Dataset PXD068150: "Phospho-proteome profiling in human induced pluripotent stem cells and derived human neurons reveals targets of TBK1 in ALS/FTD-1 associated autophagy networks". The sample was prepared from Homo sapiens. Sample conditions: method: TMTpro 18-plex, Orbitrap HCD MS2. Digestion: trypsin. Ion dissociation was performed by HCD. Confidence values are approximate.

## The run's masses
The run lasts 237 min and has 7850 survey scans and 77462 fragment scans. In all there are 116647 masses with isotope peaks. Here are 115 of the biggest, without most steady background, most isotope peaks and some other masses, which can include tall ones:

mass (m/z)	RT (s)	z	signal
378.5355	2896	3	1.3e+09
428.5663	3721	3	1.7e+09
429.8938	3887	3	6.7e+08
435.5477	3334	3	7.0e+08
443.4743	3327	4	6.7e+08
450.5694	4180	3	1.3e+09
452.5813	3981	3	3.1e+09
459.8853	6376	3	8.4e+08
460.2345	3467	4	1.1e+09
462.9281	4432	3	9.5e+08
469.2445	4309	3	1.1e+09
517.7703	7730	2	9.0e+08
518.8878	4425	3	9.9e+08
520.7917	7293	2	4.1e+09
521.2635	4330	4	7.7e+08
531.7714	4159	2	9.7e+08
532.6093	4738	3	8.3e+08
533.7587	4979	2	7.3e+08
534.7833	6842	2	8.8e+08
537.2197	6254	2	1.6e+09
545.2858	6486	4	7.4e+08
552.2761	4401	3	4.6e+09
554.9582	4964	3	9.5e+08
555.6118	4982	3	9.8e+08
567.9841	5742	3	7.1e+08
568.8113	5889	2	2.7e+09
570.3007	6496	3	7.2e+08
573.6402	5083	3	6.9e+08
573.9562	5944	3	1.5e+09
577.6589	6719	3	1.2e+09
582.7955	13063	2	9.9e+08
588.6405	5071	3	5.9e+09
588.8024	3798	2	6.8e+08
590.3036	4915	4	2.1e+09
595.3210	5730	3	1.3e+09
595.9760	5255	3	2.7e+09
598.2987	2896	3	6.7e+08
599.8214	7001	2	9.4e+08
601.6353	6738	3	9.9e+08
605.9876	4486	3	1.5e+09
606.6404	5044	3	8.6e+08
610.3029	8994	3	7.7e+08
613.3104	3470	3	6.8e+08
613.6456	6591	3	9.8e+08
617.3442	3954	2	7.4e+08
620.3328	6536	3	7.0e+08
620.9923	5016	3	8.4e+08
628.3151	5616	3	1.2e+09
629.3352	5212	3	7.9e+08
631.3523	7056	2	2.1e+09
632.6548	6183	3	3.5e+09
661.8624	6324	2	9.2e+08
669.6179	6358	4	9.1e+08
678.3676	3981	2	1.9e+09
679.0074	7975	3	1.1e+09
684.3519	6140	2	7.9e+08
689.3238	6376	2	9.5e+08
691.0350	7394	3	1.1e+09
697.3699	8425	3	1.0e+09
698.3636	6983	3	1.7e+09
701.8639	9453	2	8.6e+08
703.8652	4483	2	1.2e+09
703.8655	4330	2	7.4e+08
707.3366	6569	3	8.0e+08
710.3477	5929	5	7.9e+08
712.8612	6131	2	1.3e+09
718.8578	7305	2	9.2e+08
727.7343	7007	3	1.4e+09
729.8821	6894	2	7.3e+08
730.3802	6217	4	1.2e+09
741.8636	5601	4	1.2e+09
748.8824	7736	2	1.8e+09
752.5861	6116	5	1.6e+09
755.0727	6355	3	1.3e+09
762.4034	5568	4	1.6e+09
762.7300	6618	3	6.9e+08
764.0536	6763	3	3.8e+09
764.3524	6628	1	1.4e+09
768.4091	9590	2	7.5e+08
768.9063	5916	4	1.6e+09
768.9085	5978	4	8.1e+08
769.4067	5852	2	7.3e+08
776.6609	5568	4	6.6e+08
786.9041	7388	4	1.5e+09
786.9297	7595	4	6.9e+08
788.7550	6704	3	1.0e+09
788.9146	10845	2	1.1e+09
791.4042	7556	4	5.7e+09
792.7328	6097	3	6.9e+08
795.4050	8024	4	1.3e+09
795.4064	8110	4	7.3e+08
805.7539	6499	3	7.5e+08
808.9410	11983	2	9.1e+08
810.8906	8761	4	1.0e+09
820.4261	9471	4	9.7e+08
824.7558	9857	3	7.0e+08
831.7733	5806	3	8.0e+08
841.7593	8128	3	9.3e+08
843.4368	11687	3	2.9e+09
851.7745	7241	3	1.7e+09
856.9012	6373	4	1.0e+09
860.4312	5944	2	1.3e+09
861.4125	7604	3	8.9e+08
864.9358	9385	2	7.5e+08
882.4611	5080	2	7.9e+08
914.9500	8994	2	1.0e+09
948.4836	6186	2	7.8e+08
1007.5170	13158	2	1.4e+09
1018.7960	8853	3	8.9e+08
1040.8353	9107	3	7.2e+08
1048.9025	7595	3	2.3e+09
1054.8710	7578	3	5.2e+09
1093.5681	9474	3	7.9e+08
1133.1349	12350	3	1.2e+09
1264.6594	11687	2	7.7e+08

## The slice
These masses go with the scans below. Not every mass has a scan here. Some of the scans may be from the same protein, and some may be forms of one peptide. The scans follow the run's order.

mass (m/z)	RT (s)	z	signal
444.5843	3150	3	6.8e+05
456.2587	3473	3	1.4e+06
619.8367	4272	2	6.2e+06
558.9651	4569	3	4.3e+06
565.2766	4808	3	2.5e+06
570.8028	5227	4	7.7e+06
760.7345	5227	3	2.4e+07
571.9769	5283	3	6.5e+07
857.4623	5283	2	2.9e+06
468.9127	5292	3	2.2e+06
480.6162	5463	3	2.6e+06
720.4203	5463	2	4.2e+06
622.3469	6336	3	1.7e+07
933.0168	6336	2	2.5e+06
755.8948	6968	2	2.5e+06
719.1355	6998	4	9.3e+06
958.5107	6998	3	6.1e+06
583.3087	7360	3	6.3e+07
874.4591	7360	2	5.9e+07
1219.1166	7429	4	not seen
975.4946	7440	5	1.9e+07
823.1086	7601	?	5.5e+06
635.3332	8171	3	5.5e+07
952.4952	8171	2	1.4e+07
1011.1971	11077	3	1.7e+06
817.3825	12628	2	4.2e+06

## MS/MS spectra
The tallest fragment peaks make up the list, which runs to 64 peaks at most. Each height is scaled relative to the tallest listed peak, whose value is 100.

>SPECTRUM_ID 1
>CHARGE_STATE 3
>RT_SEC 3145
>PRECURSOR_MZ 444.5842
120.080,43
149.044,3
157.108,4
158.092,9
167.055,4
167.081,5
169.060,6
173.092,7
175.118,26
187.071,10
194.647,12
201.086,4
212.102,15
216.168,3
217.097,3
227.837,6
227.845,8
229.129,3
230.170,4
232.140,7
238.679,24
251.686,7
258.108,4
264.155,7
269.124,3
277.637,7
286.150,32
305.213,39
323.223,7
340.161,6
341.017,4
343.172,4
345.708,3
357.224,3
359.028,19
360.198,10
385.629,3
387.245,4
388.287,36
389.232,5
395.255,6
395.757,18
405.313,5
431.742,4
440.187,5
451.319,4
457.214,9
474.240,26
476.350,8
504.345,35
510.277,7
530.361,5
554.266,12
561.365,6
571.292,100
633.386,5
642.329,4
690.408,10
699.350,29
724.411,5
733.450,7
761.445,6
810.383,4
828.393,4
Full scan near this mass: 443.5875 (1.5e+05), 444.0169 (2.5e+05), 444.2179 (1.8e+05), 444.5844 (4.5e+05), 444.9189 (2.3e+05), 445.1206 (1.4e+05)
Ions assigned: 157.108: y1-H2O, 158.092: y1-NH3, 169.060: internal-EG-H2O, 173.092: internal-AE-CO, 175.118: y1, 187.071: internal-EG, 201.086: internal-AE, 212.102: internal-PN, 232.140: y2, 258.108: internal-AEG, 277.637: y5-NH3²⁺, 286.150: y5²⁺, 305.213: intact tag, 340.161: internal-PNQ, 343.172: y3-NH3, 345.708: b4²⁺, 360.198: y3, 405.313: a1, 457.214: y4-NH3, 474.240: y4, 476.350: a2, 504.345: b2, 554.266: y5-NH3, 571.292: y5, 633.386: b3, 642.329: y6, 690.408: b4, 699.350: y7, 733.450: a5, 761.445: b5, 810.383: y8-H2O, 828.393: y8
What it could be:
1. K[TMTpro]AEGAPNQGR (95%)
Source protein: Ribosome-binding protein 1 (RRBP1, Q9P2E9)

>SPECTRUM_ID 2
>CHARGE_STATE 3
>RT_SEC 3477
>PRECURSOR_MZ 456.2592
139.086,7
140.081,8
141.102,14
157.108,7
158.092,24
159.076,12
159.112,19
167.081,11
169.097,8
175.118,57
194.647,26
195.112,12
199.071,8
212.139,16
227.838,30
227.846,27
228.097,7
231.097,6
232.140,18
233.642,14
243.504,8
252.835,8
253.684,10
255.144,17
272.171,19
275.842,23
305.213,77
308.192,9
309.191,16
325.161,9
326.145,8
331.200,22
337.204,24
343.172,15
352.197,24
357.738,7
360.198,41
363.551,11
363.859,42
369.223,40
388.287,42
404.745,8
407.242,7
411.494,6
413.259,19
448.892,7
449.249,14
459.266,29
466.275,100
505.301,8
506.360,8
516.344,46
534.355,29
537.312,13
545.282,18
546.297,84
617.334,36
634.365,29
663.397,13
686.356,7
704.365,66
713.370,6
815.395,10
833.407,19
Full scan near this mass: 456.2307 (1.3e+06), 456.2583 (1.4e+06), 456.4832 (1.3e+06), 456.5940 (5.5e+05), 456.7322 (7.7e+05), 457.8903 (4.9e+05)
Ions assigned: 157.108: y1-H2O, 158.092: y1-NH3, 175.118: y1, 232.140: y2, 305.213: intact tag, 343.172: y3-NH3, 360.198: y3, 459.266: y4, 506.360: a2, 516.344: b2-H2O, 534.355: b2, 546.297: y5, 617.334: y6, 663.397: b3, 686.356: y7-H2O, 704.365: y7, 815.395: y8-H2O, 833.407: y8
What it could be:
1. K[TMTpro]TESASVQGR (75%)
2. [TMTpro]-KTESASVQGR (25%)
Source protein: Ribosome-binding protein 1 (RRBP1, Q9P2E9)

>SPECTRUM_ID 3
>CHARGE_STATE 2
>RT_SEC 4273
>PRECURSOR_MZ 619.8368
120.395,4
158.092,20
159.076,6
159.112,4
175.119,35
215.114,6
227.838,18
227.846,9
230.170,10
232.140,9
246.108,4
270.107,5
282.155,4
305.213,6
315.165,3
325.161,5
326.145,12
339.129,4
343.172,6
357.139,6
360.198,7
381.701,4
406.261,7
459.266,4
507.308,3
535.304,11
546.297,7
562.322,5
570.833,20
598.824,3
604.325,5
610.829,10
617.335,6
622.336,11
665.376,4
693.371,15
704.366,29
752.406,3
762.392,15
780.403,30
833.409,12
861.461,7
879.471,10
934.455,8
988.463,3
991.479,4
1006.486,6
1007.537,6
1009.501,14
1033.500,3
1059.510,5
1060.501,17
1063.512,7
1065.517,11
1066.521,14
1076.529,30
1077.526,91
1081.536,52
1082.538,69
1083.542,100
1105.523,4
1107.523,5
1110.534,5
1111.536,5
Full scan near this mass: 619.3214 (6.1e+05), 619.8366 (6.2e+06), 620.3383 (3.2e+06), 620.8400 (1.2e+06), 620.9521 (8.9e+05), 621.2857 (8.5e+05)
Ions assigned: 158.092: y1-NH3, 175.119: y1, 215.114: y2-NH3, 232.140: y2, 246.108: internal-SAS, 305.213: intact tag, 315.165: internal-SVQ, 343.172: y3-NH3, 360.198: y3, 406.261: b1, 459.266: y4, 507.308: a2, 535.304: b2, 546.297: y5, 604.325: b3-H2O, 610.829: precursor-H2O²⁺, 617.335: y6, 622.336: b3, 665.376: a4, 693.371: b4, 704.366: y7, 752.406: a5, 762.392: b5-H2O, 780.403: b5, 833.409: y8, 861.461: b6-H2O, 879.471: b6, 1007.537: b7
What it could be:
1. [TMTpro]-TESASVQGR (99%)
Source protein: Ribosome-binding protein 1 (RRBP1, Q9P2E9)

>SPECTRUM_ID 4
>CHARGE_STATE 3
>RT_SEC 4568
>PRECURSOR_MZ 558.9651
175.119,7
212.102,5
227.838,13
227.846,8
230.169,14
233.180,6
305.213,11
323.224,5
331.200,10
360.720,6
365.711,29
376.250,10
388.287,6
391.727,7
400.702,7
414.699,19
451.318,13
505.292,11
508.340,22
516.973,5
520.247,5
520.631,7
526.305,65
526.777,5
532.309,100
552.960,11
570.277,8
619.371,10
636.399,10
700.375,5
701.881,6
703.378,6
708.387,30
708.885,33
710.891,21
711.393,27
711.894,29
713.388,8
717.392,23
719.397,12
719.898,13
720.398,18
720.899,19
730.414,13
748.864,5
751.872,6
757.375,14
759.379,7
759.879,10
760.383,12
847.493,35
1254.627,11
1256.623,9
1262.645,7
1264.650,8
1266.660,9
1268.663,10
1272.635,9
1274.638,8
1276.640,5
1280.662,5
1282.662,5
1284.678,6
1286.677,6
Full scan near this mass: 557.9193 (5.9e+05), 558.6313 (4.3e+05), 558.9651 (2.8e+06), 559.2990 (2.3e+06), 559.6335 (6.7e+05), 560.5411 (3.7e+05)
Ions assigned: 305.213: intact tag, 331.200: b3²⁺, 365.711: b4-H3PO4²⁺, 376.250: b1, 414.699: b4²⁺, 451.318: y1, 505.292: b2, 508.340: y2, 520.247: b6²⁺, 526.305: precursor-H3PO4³⁺, 552.960: precursor-H2O³⁺, 619.371: y3-NH3, 636.399: y3, 730.414: b4-H3PO4, 847.493: y5
What it could be:
1. [TMTpro]-AERS[Phospho]PNQGK[TMTpro] (99%)
Source protein: Ribosome-binding protein 1 (RRBP1, Q9P2E9)

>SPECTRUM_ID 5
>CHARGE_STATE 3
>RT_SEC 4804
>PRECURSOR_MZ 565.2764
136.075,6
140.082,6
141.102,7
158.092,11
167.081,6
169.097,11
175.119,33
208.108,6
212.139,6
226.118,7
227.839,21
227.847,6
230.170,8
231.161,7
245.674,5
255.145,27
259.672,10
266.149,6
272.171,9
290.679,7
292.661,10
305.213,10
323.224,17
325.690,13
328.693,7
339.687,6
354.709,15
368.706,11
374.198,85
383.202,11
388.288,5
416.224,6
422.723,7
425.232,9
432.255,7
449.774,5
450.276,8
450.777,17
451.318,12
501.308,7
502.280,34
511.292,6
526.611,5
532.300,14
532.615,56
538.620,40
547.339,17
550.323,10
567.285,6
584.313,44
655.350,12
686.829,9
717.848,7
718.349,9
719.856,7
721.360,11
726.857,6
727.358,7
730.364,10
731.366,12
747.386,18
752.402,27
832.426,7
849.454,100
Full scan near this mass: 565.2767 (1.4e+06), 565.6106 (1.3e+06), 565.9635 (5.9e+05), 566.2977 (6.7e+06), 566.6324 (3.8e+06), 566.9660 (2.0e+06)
Ions assigned: 141.102: internal-PA-CO, 158.092: y1-NH3, 169.097: internal-PA, 175.119: y1, 226.118: internal-PAG, 231.161: b1²⁺, 255.145: y2-NH3, 259.672: b2²⁺, 266.149: internal-PPA, 272.171: y2, 292.661: y6²⁺, 305.213: intact tag, 339.687: b3²⁺, 374.198: b4-H3PO4²⁺, 416.224: y4, 422.723: b5-H3PO4²⁺, 425.232: y9²⁺, 501.308: b2-NH3, 532.615: precursor-H3PO4³⁺, 567.285: y6-NH3, 584.313: y6, 655.350: y7, 747.386: b4-H3PO4, 752.402: y8, 832.426: y9-NH3, 849.454: y9
What it could be:
1. [TMTpro]-RGC[Carbamidomethyl]S[Phospho]PPAPAGSPR (99%)
Source protein: Protein FAM117A (FAM117A, Q9C073)

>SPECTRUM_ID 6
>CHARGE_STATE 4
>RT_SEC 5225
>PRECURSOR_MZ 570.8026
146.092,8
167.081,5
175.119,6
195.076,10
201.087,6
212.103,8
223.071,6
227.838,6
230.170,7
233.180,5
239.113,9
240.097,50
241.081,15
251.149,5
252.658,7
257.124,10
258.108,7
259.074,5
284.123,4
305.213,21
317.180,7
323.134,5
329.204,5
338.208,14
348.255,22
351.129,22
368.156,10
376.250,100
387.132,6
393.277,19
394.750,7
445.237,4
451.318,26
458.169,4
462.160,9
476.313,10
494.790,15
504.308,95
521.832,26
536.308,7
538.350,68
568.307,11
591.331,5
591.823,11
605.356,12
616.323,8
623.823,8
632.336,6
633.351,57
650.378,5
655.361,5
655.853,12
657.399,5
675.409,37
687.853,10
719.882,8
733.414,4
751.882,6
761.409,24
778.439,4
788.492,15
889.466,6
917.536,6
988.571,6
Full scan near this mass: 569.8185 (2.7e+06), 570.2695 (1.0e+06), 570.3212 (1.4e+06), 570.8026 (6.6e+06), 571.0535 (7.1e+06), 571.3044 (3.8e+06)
Ions assigned: 201.087: internal-AE, 240.097: internal-QE-H2O, 251.149: internal-LH, 257.124: internal-QQ, 258.108: internal-QE, 305.213: intact tag, 329.204: y3-H2O²⁺, 338.208: y3²⁺, 348.255: a1, 376.250: b1, 394.750: y4²⁺, 451.318: y1, 476.313: a2, 494.790: y6²⁺, 504.308: b2, 536.308: y7-CH4SO²⁺, 538.350: y2, 568.307: y7²⁺, 605.356: a3, 616.323: b3-NH3, 623.823: y8-NH3²⁺, 632.336: y8²⁺, 633.351: b3, 657.399: y3-H2O, 675.409: y3, 687.853: y9-NH3²⁺, 733.414: a4, 751.882: y10-NH3²⁺, 761.409: b4, 788.492: y4, 889.466: b5, 917.536: y5, 988.571: y6
What it could be:
1. [TMTpro]-AQEQQQQM[Oxidation]AELHSK[TMTpro] (99%)
Source protein: Ribosome-binding protein 1 (RRBP1, Q9P2E9)

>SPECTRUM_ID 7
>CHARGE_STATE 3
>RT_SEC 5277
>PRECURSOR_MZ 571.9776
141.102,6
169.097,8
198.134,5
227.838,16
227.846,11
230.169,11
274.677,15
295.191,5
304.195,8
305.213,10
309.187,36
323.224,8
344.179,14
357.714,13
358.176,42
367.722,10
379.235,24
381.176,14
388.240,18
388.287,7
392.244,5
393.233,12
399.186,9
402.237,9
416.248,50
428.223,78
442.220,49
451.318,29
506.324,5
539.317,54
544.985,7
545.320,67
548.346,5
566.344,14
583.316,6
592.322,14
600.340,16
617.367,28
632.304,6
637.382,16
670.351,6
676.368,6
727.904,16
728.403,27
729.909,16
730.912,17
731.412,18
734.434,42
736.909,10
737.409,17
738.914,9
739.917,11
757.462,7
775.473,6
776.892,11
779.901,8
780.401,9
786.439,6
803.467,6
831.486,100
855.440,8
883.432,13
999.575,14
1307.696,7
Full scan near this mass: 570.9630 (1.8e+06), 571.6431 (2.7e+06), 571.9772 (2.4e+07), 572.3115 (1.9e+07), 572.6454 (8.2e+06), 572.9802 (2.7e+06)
Ions assigned: 141.102: internal-PA-CO, 169.097: internal-PA, 274.677: b2²⁺, 305.213: intact tag, 309.187: b3-H3PO4²⁺, 357.714: b4-H3PO4²⁺, 358.176: b3²⁺, 367.722: y4²⁺, 381.176: internal-PPAD, 392.244: b1, 393.233: b5-H3PO4²⁺, 416.248: y5²⁺, 442.220: b5²⁺, 451.318: y1, 539.317: precursor-H3PO4³⁺, 548.346: b2, 566.344: y2, 583.316: b9-H3PO4²⁺, 617.367: b3-H3PO4, 632.304: b9²⁺, 637.382: y3, 734.434: y4, 831.486: y5, 855.440: a5, 883.432: b5, 999.575: y7
What it could be:
1. [TMTpro]-SRS[Phospho]PAPPADK[TMTpro] (99%)
Source protein: Nuclear receptor corepressor 2 (NCOR2, Q9Y618)

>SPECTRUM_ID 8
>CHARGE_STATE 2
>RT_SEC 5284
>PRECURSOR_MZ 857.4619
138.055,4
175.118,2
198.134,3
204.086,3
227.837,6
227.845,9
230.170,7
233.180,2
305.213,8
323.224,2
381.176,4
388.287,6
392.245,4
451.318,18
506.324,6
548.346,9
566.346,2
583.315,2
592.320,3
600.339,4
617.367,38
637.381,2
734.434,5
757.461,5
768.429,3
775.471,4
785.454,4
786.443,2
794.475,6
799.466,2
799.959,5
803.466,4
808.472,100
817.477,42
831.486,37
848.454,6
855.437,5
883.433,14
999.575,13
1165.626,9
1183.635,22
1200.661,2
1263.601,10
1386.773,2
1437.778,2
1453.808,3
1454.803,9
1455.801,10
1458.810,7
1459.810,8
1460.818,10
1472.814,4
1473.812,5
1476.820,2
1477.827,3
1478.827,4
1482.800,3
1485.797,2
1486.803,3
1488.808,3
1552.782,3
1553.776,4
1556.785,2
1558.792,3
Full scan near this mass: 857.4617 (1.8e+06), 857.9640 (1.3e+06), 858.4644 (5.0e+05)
The same neutral mass as scan 7, in a different charge state and at about the same time. Recurring here: scan 7's b2, b5, y1, y2, y3, y4, y5 and y7.
Ions assigned: 305.213: intact tag, 381.176: internal-PPAD, 392.245: b1, 451.318: y1, 548.346: b2, 566.346: y2, 583.315: b9-H3PO4²⁺, 617.367: b3-H3PO4, 637.381: y3, 734.434: y4, 785.454: b5-H3PO4, 808.472: precursor-H3PO4²⁺, 831.486: y5, 848.454: precursor-H2O²⁺, 855.437: a5, 883.433: b5, 999.575: y7, 1165.626: b9-H3PO4, 1263.601: b9
What it could be:
1. [TMTpro]-SRS[Phospho]PAPPADK[TMTpro] (99%)
Source protein: Nuclear receptor corepressor 2 (NCOR2, Q9Y618)

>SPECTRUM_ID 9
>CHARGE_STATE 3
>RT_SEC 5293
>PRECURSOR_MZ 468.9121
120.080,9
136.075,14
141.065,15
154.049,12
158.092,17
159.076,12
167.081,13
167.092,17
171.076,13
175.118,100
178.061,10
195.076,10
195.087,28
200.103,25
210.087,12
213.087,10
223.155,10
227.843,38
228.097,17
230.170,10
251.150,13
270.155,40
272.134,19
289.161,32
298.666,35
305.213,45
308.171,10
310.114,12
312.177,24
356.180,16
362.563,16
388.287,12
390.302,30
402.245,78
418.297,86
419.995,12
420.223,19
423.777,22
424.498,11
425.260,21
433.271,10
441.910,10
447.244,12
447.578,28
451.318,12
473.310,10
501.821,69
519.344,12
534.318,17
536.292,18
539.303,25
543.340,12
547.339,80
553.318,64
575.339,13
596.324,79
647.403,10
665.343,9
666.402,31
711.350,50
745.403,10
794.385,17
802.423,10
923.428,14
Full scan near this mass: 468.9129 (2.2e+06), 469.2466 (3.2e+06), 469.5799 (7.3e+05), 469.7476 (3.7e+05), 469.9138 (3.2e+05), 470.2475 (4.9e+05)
Ions assigned: 158.092: y1-NH3, 167.092: internal-GH-CO, 175.118: y1, 195.087: internal-GH, 223.155: internal-HL-CO, 251.150: internal-HL, 270.155: y4²⁺, 272.134: y2-NH3, 289.161: y2, 298.666: y5²⁺, 305.213: intact tag, 308.171: internal-GHL, 310.114: internal-DGH, 356.180: y6²⁺, 390.302: a1, 402.245: y3, 418.297: b1, 447.578: precursor-CH4SO³⁺, 519.344: a2, 539.303: y4, 547.339: b2, 596.324: y5, 711.350: y6, 745.403: b4-CH4SO, 794.385: y7-CH4SO, 802.423: b5-CH4SO, 923.428: y8-CH4SO
What it could be:
1. [TMTpro]-LEM[Oxidation]DGHLNR (99%)
Source protein: 45 kDa calcium-binding protein (SDF4, Q9BRK5)

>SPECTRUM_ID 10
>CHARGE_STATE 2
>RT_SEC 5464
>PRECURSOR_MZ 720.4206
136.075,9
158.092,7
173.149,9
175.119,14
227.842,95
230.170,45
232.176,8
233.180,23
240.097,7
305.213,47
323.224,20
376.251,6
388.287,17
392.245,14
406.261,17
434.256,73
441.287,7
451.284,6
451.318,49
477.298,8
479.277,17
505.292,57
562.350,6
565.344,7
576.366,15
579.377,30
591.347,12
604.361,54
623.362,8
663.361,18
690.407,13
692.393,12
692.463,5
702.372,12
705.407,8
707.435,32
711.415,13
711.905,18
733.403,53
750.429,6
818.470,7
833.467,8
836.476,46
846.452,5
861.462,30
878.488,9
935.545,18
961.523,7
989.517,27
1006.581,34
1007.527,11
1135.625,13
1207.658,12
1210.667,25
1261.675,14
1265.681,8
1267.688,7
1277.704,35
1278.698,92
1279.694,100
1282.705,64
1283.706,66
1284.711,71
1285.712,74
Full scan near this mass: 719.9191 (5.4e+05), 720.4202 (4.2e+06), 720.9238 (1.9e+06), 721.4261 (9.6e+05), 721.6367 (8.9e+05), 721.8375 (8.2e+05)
Ions assigned: 305.213: intact tag, 406.261: a1, 434.256: b1, 451.318: y1, 477.298: a2, 505.292: b2, 562.350: y2-NH3, 576.366: a3, 579.377: y2, 604.361: b3, 690.407: y3-NH3, 705.407: a4, 707.435: y3, 711.415: precursor-H2O²⁺, 711.905: precursor-NH3²⁺, 733.403: b4, 818.470: y4-H2O, 833.467: a5, 836.476: y4, 861.462: b5, 935.545: y5, 961.523: a6, 989.517: b6, 1006.581: y6
What it could be:
1. [TMTpro]-EAVEQQK[TMTpro] (99%)
Source protein: Ribosome-binding protein 1 (RRBP1, Q9P2E9)

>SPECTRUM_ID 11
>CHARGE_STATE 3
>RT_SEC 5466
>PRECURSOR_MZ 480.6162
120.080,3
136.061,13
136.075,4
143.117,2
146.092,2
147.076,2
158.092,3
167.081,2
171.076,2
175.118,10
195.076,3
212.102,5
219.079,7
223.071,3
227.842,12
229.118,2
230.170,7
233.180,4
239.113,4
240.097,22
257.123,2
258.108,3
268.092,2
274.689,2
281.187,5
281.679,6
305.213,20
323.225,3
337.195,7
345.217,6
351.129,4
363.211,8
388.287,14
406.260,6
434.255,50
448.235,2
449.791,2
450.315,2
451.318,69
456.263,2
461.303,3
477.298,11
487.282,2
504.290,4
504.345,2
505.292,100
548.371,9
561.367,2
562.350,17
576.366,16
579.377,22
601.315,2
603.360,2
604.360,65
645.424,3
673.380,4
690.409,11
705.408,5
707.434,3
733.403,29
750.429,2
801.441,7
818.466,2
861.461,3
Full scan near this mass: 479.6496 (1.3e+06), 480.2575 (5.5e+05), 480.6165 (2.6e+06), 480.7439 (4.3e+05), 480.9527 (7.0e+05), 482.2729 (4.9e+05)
Same neutral mass as scan 10, at another charge and at about the same time. Shared peaks include that scan's b1, b2, b3, b4, b5, y1, y2 and y3.
Ions assigned: 229.118: internal-VE, 240.097: internal-EQ-H2O, 257.123: internal-QQ, 258.108: internal-EQ, 281.679: y2-NH3²⁺, 305.213: intact tag, 406.260: a1, 434.255: b1, 451.318: y1, 477.298: a2, 487.282: b2-H2O, 505.292: b2, 561.367: y2-H2O, 562.350: y2-NH3, 576.366: a3, 579.377: y2, 604.360: b3, 690.409: y3-NH3, 705.408: a4, 707.434: y3, 733.403: b4, 818.466: y4-H2O, 861.461: b5
What it could be:
1. [TMTpro]-EAVEQQK[TMTpro] (99%)
Source protein: Ribosome-binding protein 1 (RRBP1, Q9P2E9)

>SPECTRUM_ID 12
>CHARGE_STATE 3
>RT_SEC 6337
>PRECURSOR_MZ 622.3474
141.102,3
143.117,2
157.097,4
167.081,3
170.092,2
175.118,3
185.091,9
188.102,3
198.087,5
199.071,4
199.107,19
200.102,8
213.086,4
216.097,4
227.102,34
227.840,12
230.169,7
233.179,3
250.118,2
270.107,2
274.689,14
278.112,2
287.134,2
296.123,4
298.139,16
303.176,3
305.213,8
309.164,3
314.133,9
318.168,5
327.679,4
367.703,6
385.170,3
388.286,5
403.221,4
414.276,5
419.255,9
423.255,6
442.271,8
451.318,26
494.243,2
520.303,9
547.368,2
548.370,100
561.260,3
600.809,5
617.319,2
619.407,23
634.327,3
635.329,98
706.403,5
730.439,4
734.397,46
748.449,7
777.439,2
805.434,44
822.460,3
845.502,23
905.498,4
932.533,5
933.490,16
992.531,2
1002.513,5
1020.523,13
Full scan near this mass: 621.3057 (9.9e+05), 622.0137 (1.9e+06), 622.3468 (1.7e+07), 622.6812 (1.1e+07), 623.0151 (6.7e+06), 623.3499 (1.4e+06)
Ions assigned: 157.097: internal-SP-CO, 167.081: internal-SP-H2O, 185.091: internal-SP, 188.102: internal-QS-CO, 198.087: internal-QS-H2O, 199.107: internal-PE-CO, 200.102: internal-AQ, 216.097: internal-QS, 227.102: internal-PE, 274.689: y2²⁺, 287.134: internal-AQS, 296.123: internal-SPE-H2O, 298.139: internal-PEA, 305.213: intact tag, 314.133: internal-SPE, 385.170: internal-SPEA, 419.255: b1, 423.255: y5²⁺, 451.318: y1, 520.303: b2, 548.370: y2, 617.319: b3-H2O, 619.407: y3, 635.329: b3, 706.403: a4, 730.439: y4-H2O, 734.397: b4, 748.449: y4, 777.439: a5, 805.434: b5, 845.502: y5, 905.498: a6, 932.533: y6, 933.490: b6, 992.531: a7, 1002.513: b7-H2O, 1020.523: b7
What it could be:
1. [TMTpro]-NTDVAQSPEAPK[TMTpro] (99%)
Source protein: Ribosome-binding protein 1 (RRBP1, Q9P2E9)

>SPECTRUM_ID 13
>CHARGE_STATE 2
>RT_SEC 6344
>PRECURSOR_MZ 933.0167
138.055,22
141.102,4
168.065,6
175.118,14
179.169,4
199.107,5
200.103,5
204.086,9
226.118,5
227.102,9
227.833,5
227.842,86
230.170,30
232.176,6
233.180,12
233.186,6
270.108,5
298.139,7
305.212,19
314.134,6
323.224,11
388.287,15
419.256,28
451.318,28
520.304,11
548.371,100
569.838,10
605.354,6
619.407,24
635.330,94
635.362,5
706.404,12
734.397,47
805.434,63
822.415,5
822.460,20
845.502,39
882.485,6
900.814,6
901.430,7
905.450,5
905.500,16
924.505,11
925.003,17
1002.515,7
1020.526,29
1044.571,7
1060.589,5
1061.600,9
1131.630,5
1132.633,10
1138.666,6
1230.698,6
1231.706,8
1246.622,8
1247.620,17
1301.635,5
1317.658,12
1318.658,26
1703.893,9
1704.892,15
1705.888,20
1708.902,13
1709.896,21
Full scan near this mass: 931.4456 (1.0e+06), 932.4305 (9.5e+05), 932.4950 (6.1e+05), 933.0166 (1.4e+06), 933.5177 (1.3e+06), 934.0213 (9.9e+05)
Same neutral mass as scan 12, at another charge and at about the same time. Shared peaks include scan 12's b3, b4, b5, b7, y1, y2, y3 and y5.
Ions assigned: 199.107: internal-PE-CO, 200.103: internal-AQ, 227.102: internal-PE, 298.139: internal-PEA, 305.212: intact tag, 314.134: internal-SPE, 419.256: b1, 451.318: y1, 520.304: b2, 548.371: y2, 619.407: y3, 635.330: b3, 706.404: a4, 734.397: b4, 805.434: b5, 845.502: y5, 924.505: precursor-NH3²⁺, 925.003: precursor-NH3²⁺+i, 1002.515: b7-H2O, 1020.526: b7, 1060.589: y7, 1131.630: y8, 1230.698: y9, 1231.706: y9+i, 1246.622: b9, 1317.658: b10
What it could be:
1. [TMTpro]-NTDVAQSPEAPK[TMTpro] (99%)
Source protein: Ribosome-binding protein 1 (RRBP1, Q9P2E9)

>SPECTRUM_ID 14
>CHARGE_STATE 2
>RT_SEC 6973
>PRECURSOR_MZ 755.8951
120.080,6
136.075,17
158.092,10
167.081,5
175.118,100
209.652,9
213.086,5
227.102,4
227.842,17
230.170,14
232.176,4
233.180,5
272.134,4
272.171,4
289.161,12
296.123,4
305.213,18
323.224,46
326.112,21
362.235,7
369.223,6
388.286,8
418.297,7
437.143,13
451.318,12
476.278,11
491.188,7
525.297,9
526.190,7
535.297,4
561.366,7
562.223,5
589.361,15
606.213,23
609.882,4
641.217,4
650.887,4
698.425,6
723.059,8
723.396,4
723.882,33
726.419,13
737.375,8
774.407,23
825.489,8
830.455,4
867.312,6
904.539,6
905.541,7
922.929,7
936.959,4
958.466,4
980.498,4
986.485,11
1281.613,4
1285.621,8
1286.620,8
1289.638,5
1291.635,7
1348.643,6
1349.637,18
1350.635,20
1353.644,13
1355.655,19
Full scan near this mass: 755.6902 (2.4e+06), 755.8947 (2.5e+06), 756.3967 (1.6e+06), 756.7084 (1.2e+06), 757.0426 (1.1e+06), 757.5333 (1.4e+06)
Ions assigned: 136.075: immonium Y, 158.092: y1-NH3, 175.118: y1, 272.134: y2-NH3, 289.161: y2, 305.213: intact tag, 362.235: b1, 525.297: b2, 737.375: b4, 774.407: y7, 980.498: b7, 986.485: y9
What it could be:
1. [TMTpro]-GYPDTAALENR (99%)
Source protein: Nuclear receptor corepressor 2 (NCOR2, Q9Y618)

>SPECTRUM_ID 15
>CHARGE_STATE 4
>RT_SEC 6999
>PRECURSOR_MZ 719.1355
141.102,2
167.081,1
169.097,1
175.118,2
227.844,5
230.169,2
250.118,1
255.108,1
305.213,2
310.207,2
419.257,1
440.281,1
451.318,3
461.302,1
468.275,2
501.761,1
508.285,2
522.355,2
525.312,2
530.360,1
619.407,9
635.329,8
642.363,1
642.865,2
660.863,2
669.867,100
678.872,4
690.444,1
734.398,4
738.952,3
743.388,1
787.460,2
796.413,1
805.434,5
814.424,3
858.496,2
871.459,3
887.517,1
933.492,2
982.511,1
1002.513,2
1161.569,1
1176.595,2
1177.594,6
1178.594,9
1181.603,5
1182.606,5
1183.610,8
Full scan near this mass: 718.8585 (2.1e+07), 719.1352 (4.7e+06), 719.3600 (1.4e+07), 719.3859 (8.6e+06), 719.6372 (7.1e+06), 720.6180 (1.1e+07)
Against scan 12, this peptide measures about 1008.49 Da heavier. The peaks in common include that scan's b1, b3, b4, b5, b6 and y1.
Ions assigned: 305.213: intact tag, 310.207: y3²⁺, 419.257: b1, 451.318: y1, 522.355: y2, 619.407: y3, 635.329: b3, 690.444: y4, 734.398: b4, 738.952: y8²⁺, 787.460: internal-PK[TMTpro]QE, 805.434: b5, 858.496: internal-PK[TMTpro]QEA, 887.517: y11²⁺, 933.492: b6, 1002.513: b7-H3PO4, 1176.595: b16²⁺
What it could be:
1. [TMTpro]-NTDVAQS[Phospho]PEAPK[TMTpro]QEAPAK[TMTpro] (99%)
Source protein: Ribosome-binding protein 1 (RRBP1, Q9P2E9)

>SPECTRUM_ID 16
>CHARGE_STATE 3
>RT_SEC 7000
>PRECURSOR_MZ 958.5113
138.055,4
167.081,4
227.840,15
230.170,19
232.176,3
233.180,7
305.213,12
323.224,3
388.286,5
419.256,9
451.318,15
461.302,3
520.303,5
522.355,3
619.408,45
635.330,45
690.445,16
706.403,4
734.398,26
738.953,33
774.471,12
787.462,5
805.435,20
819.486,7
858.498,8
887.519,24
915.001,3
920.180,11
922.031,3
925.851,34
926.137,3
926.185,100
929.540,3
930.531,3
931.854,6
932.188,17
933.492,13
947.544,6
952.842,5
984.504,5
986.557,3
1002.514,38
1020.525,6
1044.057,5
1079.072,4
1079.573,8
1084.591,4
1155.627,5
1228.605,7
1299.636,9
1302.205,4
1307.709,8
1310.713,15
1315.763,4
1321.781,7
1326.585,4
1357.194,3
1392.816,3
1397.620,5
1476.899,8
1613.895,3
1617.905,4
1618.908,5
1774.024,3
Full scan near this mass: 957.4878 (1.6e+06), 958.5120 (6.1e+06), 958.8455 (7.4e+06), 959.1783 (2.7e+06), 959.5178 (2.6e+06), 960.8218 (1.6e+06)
Same neutral mass as scan 15, in a different charge state and at about the same time. The peaks in common include scan 15's b5, b6, y1, y2, y3, y4, y8²⁺ and y11²⁺.
Ions assigned: 305.213: intact tag, 419.256: b1, 451.318: y1, 520.303: b2, 522.355: y2, 619.408: y3, 635.330: b3, 690.445: y4, 706.403: a4, 734.398: b4, 738.953: y8²⁺, 774.471: y9²⁺, 787.462: internal-PK[TMTpro]QE, 805.435: b5, 819.486: y5, 858.498: internal-PK[TMTpro]QEA, 887.519: y11²⁺, 915.001: b12-H3PO4²⁺, 922.031: y12-H3PO4²⁺, 925.851: precursor-H3PO4³⁺, 926.185: precursor-H3PO4³⁺+i, 929.540: y6-H2O, 933.492: b6, 947.544: y6, 952.842: precursor-NH3³⁺, 1002.514: b7-H3PO4, 1079.072: b15-H3PO4²⁺, 1079.573: b15-H3PO4²⁺+i, 1228.605: b9-H3PO4, 1299.636: b10-H3PO4, 1326.585: b9, 1397.620: b10, 1476.899: y8, 1774.024: y11
What it could be:
1. [TMTpro]-NTDVAQS[Phospho]PEAPK[TMTpro]QEAPAK[TMTpro] (99%)
Source protein: Ribosome-binding protein 1 (RRBP1, Q9P2E9)

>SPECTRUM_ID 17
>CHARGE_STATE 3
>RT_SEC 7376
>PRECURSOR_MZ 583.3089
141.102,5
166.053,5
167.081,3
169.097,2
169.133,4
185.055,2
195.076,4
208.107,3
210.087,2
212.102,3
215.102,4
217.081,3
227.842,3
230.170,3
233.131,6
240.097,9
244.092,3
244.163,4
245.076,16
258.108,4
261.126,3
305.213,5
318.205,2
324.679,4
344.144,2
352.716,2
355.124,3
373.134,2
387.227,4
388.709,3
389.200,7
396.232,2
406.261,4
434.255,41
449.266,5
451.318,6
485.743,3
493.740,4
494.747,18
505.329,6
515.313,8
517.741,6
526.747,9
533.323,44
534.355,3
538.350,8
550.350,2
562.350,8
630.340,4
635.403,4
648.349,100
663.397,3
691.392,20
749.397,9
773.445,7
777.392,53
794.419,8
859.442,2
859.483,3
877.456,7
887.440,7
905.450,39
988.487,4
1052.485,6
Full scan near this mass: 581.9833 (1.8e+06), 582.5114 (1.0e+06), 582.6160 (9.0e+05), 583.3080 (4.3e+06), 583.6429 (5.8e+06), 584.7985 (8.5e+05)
Ions assigned: 305.213: intact tag, 318.205: y3²⁺, 352.716: y4-H3PO4²⁺, 396.232: y5-H3PO4²⁺, 449.266: b2, 451.318: y1, 534.355: a3, 538.350: y2, 562.350: b3, 635.403: y3, 663.397: a4, 691.392: b4, 859.483: b6
What it could be:
1. [TMTpro]-SGLEPASS[Phospho]PSK[TMTpro] (85%)
2. another sequence or form (15%)
Source protein: Nuclear receptor corepressor 2 (NCOR2, Q9Y618)

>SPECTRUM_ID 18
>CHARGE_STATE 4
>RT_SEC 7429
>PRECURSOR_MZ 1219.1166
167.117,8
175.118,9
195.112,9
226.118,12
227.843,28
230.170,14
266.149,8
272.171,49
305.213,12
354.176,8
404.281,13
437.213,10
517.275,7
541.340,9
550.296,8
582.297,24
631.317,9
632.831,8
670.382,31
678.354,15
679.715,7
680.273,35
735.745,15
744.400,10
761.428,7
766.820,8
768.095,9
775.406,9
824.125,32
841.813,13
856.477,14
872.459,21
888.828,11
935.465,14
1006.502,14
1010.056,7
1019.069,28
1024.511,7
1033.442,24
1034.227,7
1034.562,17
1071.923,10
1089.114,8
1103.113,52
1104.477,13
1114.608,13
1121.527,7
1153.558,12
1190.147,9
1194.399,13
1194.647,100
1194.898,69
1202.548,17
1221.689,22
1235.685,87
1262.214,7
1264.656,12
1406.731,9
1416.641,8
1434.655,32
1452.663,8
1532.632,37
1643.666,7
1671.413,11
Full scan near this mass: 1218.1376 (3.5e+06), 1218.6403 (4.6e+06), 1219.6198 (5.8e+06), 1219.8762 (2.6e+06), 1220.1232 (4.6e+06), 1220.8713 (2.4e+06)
Ions assigned: 167.117: internal-PP-CO, 175.118: y1, 195.112: internal-PP, 226.118: internal-PQ, 266.149: internal-PAP, 272.171: y2, 305.213: intact tag, 354.176: internal-PQQ, 404.281: b1, 437.213: internal-PPQN, 517.275: internal-PPPPQ, 541.340: b2, 550.296: internal-PPQNL, 582.297: y6-H3PO4, 631.317: internal-PPPPQN, 632.831: b8²⁺, 670.382: b3, 678.354: internal-PPQNLQ, 679.715: b13³⁺, 680.273: y6, 735.745: b15³⁺, 766.820: y14²⁺, 768.095: b16³⁺, 824.125: b18³⁺, 856.477: b19³⁺, 888.828: b20³⁺, 935.465: y9-H3PO4, 1006.502: y10-H3PO4, 1010.056: b13-H2O²⁺, 1019.069: b13²⁺, 1033.442: y9, 1034.227: b24³⁺, 1034.562: b24³⁺+i, 1071.923: b25³⁺, 1103.113: b15²⁺, 1104.477: y10, 1114.608: b26³⁺, 1121.527: y11-H3PO4, 1153.558: y22-H3PO4²⁺, 1202.548: y22²⁺, 1235.685: b18²⁺, 1264.656: b8, 1406.731: b10, 1434.655: y14-H3PO4, 1532.632: y14, 1643.666: y15-NH3, 1671.413: b26²⁺
What it could be:
1. [TMTpro]-VHEPPREDAAPTK[TMTpro]PAPPAPPPPQNLQPESDAPQQPGSS[Phospho]PR (90%)
2. [TMTpro]-VHEPPREDAAPTK[TMTpro]PAPPAPPPPQNLQPESDAPQQPGS[Phospho]SPR (5%)
Source protein: Nuclear receptor corepressor 2 (NCOR2, Q9Y618)

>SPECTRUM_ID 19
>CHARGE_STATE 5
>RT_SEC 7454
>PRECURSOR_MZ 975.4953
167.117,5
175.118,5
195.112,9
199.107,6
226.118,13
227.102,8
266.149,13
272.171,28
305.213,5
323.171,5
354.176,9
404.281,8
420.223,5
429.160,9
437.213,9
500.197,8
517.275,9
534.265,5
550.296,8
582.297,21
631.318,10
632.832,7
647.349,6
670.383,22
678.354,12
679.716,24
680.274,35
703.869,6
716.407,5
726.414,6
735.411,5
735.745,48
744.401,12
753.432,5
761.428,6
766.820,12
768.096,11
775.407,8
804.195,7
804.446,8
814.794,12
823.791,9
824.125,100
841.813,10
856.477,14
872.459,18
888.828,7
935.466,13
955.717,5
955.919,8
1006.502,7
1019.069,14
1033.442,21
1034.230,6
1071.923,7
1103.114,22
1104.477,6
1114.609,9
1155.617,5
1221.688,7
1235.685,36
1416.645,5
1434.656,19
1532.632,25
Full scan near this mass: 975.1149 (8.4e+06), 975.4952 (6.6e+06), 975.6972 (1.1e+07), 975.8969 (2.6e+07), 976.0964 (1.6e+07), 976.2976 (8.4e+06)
The same neutral mass as scan 18, in a different charge state and at about the same time. Recurring here: scan 18's b26³⁺, y1, y2, y6, y9, y10, y14 and y14²⁺.
Ions assigned: 167.117: internal-PP-CO, 175.118: y1, 195.112: internal-PP, 199.107: internal-PT, 226.118: internal-PQ, 227.102: internal-EP, 266.149: internal-PAP, 272.171: y2, 305.213: intact tag, 323.171: internal-PPQ, 354.176: internal-PQQ, 404.281: b1, 420.223: internal-PPPQ, 429.160: internal-PESD, 437.213: internal-PPQN, 500.197: internal-PESDA, 517.275: internal-PPPPQ, 534.265: internal-PPPQN, 550.296: internal-PPQNL, 582.297: y6-H3PO4, 631.318: internal-PPPPQN, 632.832: b8²⁺, 647.349: internal-PPPQNL, 670.383: b3, 678.354: internal-PPQNLQ, 679.716: b13³⁺, 680.274: y6, 703.869: b10²⁺, 735.745: b15³⁺, 766.820: y14²⁺, 768.096: b16³⁺, 824.125: b18³⁺, 856.477: b19³⁺, 888.828: b20³⁺, 935.466: y9-H3PO4, 1006.502: y10-H3PO4, 1019.069: b13²⁺, 1033.442: y9, 1034.230: b24³⁺, 1071.923: b25³⁺, 1103.114: b15²⁺, 1104.477: y10, 1114.609: b26³⁺, 1235.685: b18²⁺, 1434.656: y14-H3PO4, 1532.632: y14
What it could be:
1. [TMTpro]-VHEPPREDAAPTK[TMTpro]PAPPAPPPPQNLQPESDAPQQPGSS[Phospho]PR (75%)
2. [TMTpro]-VHEPPREDAAPTK[TMTpro]PAPPAPPPPQNLQPESDAPQQPGS[Phospho]SPR (15%)
Source protein: Nuclear receptor corepressor 2 (NCOR2, Q9Y618)

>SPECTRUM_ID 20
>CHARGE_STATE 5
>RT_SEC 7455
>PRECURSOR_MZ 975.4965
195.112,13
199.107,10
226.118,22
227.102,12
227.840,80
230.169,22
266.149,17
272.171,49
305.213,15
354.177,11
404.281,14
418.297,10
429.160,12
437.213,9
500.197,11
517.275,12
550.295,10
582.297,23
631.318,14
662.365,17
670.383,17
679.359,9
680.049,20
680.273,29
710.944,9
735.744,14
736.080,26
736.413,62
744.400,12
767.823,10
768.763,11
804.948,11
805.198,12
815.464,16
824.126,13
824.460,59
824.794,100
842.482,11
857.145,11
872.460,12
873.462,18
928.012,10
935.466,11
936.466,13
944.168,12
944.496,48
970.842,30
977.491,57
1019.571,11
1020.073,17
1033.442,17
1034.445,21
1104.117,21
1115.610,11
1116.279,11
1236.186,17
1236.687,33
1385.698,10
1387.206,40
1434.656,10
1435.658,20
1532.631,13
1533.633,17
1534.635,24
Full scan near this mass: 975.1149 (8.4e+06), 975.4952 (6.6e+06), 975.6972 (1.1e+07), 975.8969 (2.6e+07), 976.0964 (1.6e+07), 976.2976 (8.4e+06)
Same neutral mass as scan 18, in a different charge state and at about the same time. Recurring here: that scan's b1, b3, b15³⁺, b18³⁺, y2, y6, y9 and y14.
Ions assigned: 272.171: y2, 305.213: intact tag, 404.281: b1, 582.297: y6-H3PO4, 670.383: b3, 680.273: y6, 735.744: b15³⁺, 736.080: b15³⁺+i, 736.413: b15³⁺+2i, 824.126: b18³⁺, 935.466: y9-H3PO4, 1033.442: y9, 1034.445: y9+i, 1434.656: y14-H3PO4, 1532.631: y14, 1533.633: y14+i, 1534.635: y14+2i
What it could be:
1. [TMTpro]-VHEPPREDAAPTK[TMTpro]PAPPAPPPPQNLQPESDAPQQPGSS[Phospho]PR (55%)
2. another sequence or form (45%)
Source protein: Nuclear receptor corepressor 2 (NCOR2, Q9Y618), if the peptide is right

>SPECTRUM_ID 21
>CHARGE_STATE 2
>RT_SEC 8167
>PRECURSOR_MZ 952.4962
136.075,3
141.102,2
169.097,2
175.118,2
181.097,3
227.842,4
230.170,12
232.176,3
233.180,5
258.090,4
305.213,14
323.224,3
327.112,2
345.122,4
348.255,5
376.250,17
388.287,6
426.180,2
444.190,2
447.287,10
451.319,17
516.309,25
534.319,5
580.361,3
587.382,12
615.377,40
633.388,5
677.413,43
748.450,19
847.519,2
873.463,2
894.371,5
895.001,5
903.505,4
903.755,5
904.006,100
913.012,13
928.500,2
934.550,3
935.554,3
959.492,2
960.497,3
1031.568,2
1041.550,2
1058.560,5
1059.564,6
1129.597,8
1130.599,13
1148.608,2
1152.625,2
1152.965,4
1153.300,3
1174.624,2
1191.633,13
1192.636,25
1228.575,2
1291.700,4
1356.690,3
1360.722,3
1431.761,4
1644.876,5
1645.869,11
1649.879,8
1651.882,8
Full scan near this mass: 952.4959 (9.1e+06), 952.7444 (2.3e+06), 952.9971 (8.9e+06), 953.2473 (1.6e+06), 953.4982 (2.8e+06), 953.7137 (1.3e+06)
Ions assigned: 305.213: intact tag, 327.112: internal-PC[Carbamidomethyl]S-H2O, 345.122: internal-PC[Carbamidomethyl]S, 348.255: a1, 376.250: b1, 444.190: internal-VPC[Carbamidomethyl]S, 447.287: b2, 451.319: y1, 516.309: b3-H3PO4, 580.361: y2, 615.377: b4-H3PO4, 677.413: y3, 748.450: y4, 847.519: y5, 903.505: precursor-H3PO4²⁺, 934.550: y6, 935.554: y6+i, 959.492: b7-H3PO4, 960.497: b7-H3PO4+i, 1058.560: b8-H3PO4, 1129.597: b9-H3PO4, 1191.633: y8
What it could be:
1. [TMTpro]-AAS[Phospho]VPC[Carbamidomethyl]SVAPEK[TMTpro] (98%)
Source protein: Protein FAM117A (FAM117A, Q9C073)

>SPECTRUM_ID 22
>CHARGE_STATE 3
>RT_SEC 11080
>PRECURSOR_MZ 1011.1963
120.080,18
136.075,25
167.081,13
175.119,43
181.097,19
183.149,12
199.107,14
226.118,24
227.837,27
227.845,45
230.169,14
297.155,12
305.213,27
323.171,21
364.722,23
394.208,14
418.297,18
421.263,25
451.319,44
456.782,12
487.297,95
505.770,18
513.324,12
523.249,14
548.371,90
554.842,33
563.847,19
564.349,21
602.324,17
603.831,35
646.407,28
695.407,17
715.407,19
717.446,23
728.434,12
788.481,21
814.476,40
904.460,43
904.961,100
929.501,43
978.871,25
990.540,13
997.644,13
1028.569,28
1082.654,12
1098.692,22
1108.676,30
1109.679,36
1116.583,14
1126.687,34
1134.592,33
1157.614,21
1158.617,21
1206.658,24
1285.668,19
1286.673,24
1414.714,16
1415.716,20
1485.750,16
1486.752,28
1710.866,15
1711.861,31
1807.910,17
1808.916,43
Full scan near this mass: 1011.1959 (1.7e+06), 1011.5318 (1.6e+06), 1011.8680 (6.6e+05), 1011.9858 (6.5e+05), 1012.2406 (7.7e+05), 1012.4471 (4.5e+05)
Ions assigned: 175.119: y1, 297.155: internal-PQA, 305.213: intact tag, 323.171: internal-PPQ, 364.722: b4-H3PO4²⁺, 394.208: internal-PPQA, 421.263: b5-H3PO4²⁺, 456.782: b6-H3PO4²⁺, 487.297: y4, 505.770: b6²⁺, 513.324: b7-H3PO4²⁺, 523.249: internal-PPQAE, 563.847: b8-H3PO4²⁺, 564.349: b8-H3PO4²⁺+i, 602.324: y5, 603.831: b8-H2O²⁺, 715.407: y6, 728.434: b4-H3PO4, 814.476: y7, 904.460: y16²⁺, 929.501: y8, 1028.569: y9, 1126.687: b8-H3PO4, 1157.614: y10, 1158.617: y10+i, 1206.658: b8-H2O, 1285.668: y11, 1286.673: y11+i, 1414.714: y12, 1415.716: y12+i, 1485.750: y13, 1486.752: y13+i, 1710.866: y15, 1711.861: y15+i, 1807.910: y16
What it could be:
1. [TMTpro]-RTPS[Phospho]LALTPPQAEQEVDVLDVNVR (55%)
2. [TMTpro]-RT[Phospho]PSLALTPPQAEQEVDVLDVNVR (45%)
Source protein: Neurogenic locus notch homolog protein 2 (NOTCH2, Q04721)

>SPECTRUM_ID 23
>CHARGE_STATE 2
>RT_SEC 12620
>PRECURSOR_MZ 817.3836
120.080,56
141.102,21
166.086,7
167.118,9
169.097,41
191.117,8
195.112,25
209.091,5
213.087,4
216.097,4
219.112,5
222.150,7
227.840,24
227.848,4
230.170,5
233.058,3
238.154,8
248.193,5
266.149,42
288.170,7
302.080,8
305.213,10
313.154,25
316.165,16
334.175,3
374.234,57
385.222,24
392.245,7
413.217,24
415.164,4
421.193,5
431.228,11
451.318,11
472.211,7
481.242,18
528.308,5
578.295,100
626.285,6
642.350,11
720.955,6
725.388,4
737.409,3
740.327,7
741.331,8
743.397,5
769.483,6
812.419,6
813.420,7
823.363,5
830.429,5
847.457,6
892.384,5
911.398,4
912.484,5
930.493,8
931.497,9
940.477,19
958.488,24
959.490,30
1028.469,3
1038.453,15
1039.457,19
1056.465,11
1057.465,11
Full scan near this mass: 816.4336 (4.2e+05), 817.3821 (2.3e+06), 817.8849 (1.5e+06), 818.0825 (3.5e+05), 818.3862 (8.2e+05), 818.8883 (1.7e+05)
Ions assigned: 120.080: immonium F, 166.086: y1, 266.149: internal-PPA, 305.213: intact tag, 313.154: y2, 316.165: internal-PAF, 413.217: internal-PPAF, 472.211: b1, 481.242: y4, 528.308: b3-H3PO4, 578.295: y5, 626.285: b3, 642.350: b4-H3PO4, 740.327: b4, 743.397: b5-H3PO4, 823.363: b5-H2O, 830.429: b6-H3PO4, 958.488: b7-H3PO4, 1028.469: a7, 1038.453: b7-H2O, 1039.457: b7-H2O+i, 1056.465: b7, 1057.465: b7+i
What it could be:
1. [TMTpro]-S[Phospho]PGNTSQPPAFF (99%)
Source protein: Nuclear receptor corepressor 2 (NCOR2, Q9Y618)

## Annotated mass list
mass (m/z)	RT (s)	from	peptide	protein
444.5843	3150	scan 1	K[TMTpro]AEGAPNQGR	RRBP1
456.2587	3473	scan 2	K[TMTpro]TESASVQGR (site uncertain)	RRBP1
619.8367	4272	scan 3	[TMTpro]-TESASVQGR	RRBP1
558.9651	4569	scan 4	[TMTpro]-AERS[Phospho]PNQGK[TMTpro]	RRBP1
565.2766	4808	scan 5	[TMTpro]-RGC[Carbamidomethyl]S[Phospho]PPAPAGSPR	FAM117A
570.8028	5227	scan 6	[TMTpro]-AQEQQQQM[Oxidation]AELHSK[TMTpro]	RRBP1
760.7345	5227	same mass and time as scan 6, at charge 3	[TMTpro]-AQEQQQQM[Oxidation]AELHSK[TMTpro]	RRBP1
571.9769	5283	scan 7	[TMTpro]-SRS[Phospho]PAPPADK[TMTpro]	NCOR2
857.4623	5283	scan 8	[TMTpro]-SRS[Phospho]PAPPADK[TMTpro]	NCOR2
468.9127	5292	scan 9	[TMTpro]-LEM[Oxidation]DGHLNR	SDF4
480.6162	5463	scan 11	[TMTpro]-EAVEQQK[TMTpro]	RRBP1
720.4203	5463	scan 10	[TMTpro]-EAVEQQK[TMTpro]	RRBP1
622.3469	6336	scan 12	[TMTpro]-NTDVAQSPEAPK[TMTpro]	RRBP1
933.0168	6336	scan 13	[TMTpro]-NTDVAQSPEAPK[TMTpro]	RRBP1
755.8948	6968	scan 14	[TMTpro]-GYPDTAALENR	NCOR2
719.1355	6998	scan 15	[TMTpro]-NTDVAQS[Phospho]PEAPK[TMTpro]QEAPAK[TMTpro]	RRBP1
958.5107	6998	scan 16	[TMTpro]-NTDVAQS[Phospho]PEAPK[TMTpro]QEAPAK[TMTpro]	RRBP1
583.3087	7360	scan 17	[TMTpro]-SGLEPASS[Phospho]PSK[TMTpro]	NCOR2
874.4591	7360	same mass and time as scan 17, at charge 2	[TMTpro]-SGLEPASS[Phospho]PSK[TMTpro]	NCOR2
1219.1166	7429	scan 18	[TMTpro]-VHEPPREDAAPTK[TMTpro]PAPPAPPPPQNLQPESDAPQQPGSS[Phospho]PR (site uncertain)	NCOR2
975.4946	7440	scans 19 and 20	[TMTpro]-VHEPPREDAAPTK[TMTpro]PAPPAPPPPQNLQPESDAPQQPGSS[Phospho]PR (site uncertain)	NCOR2
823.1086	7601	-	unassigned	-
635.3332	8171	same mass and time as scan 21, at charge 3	[TMTpro]-AAS[Phospho]VPC[Carbamidomethyl]SVAPEK[TMTpro]	FAM117A
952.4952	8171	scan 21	[TMTpro]-AAS[Phospho]VPC[Carbamidomethyl]SVAPEK[TMTpro]	FAM117A
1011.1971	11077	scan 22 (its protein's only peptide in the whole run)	[TMTpro]-RTPS[Phospho]LALTPPQAEQEVDVLDVNVR (site uncertain)	NOTCH2 (rests on one peptide)
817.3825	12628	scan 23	[TMTpro]-S[Phospho]PGNTSQPPAFF	NCOR2

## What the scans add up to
- Scans 1, 2, 3, 4, 6, 10, 11, 12, 13, 15 and 16: 8 peptides of Ribosome-binding protein 1 (RRBP1, Q9P2E9). These scans cover residues 211-220, 530-538, 599-626, 908-921 and 1008-1014 of its 1410 residues.
- Scans 5 and 21: 2 peptides of Protein FAM117A (FAM117A, Q9C073). These scans cover residues 26-38 and 65-76 of its 453 residues.
- Scans 7, 8, 14, 17, 18, 19 and 23: 5 peptides of Nuclear receptor corepressor 2 (NCOR2, Q9Y618). These scans cover residues 981-1020, 1023-1032, 1672-1682, 1964-1974 and 2258-2269 of its 2514 residues. Scan 20 may belong here too.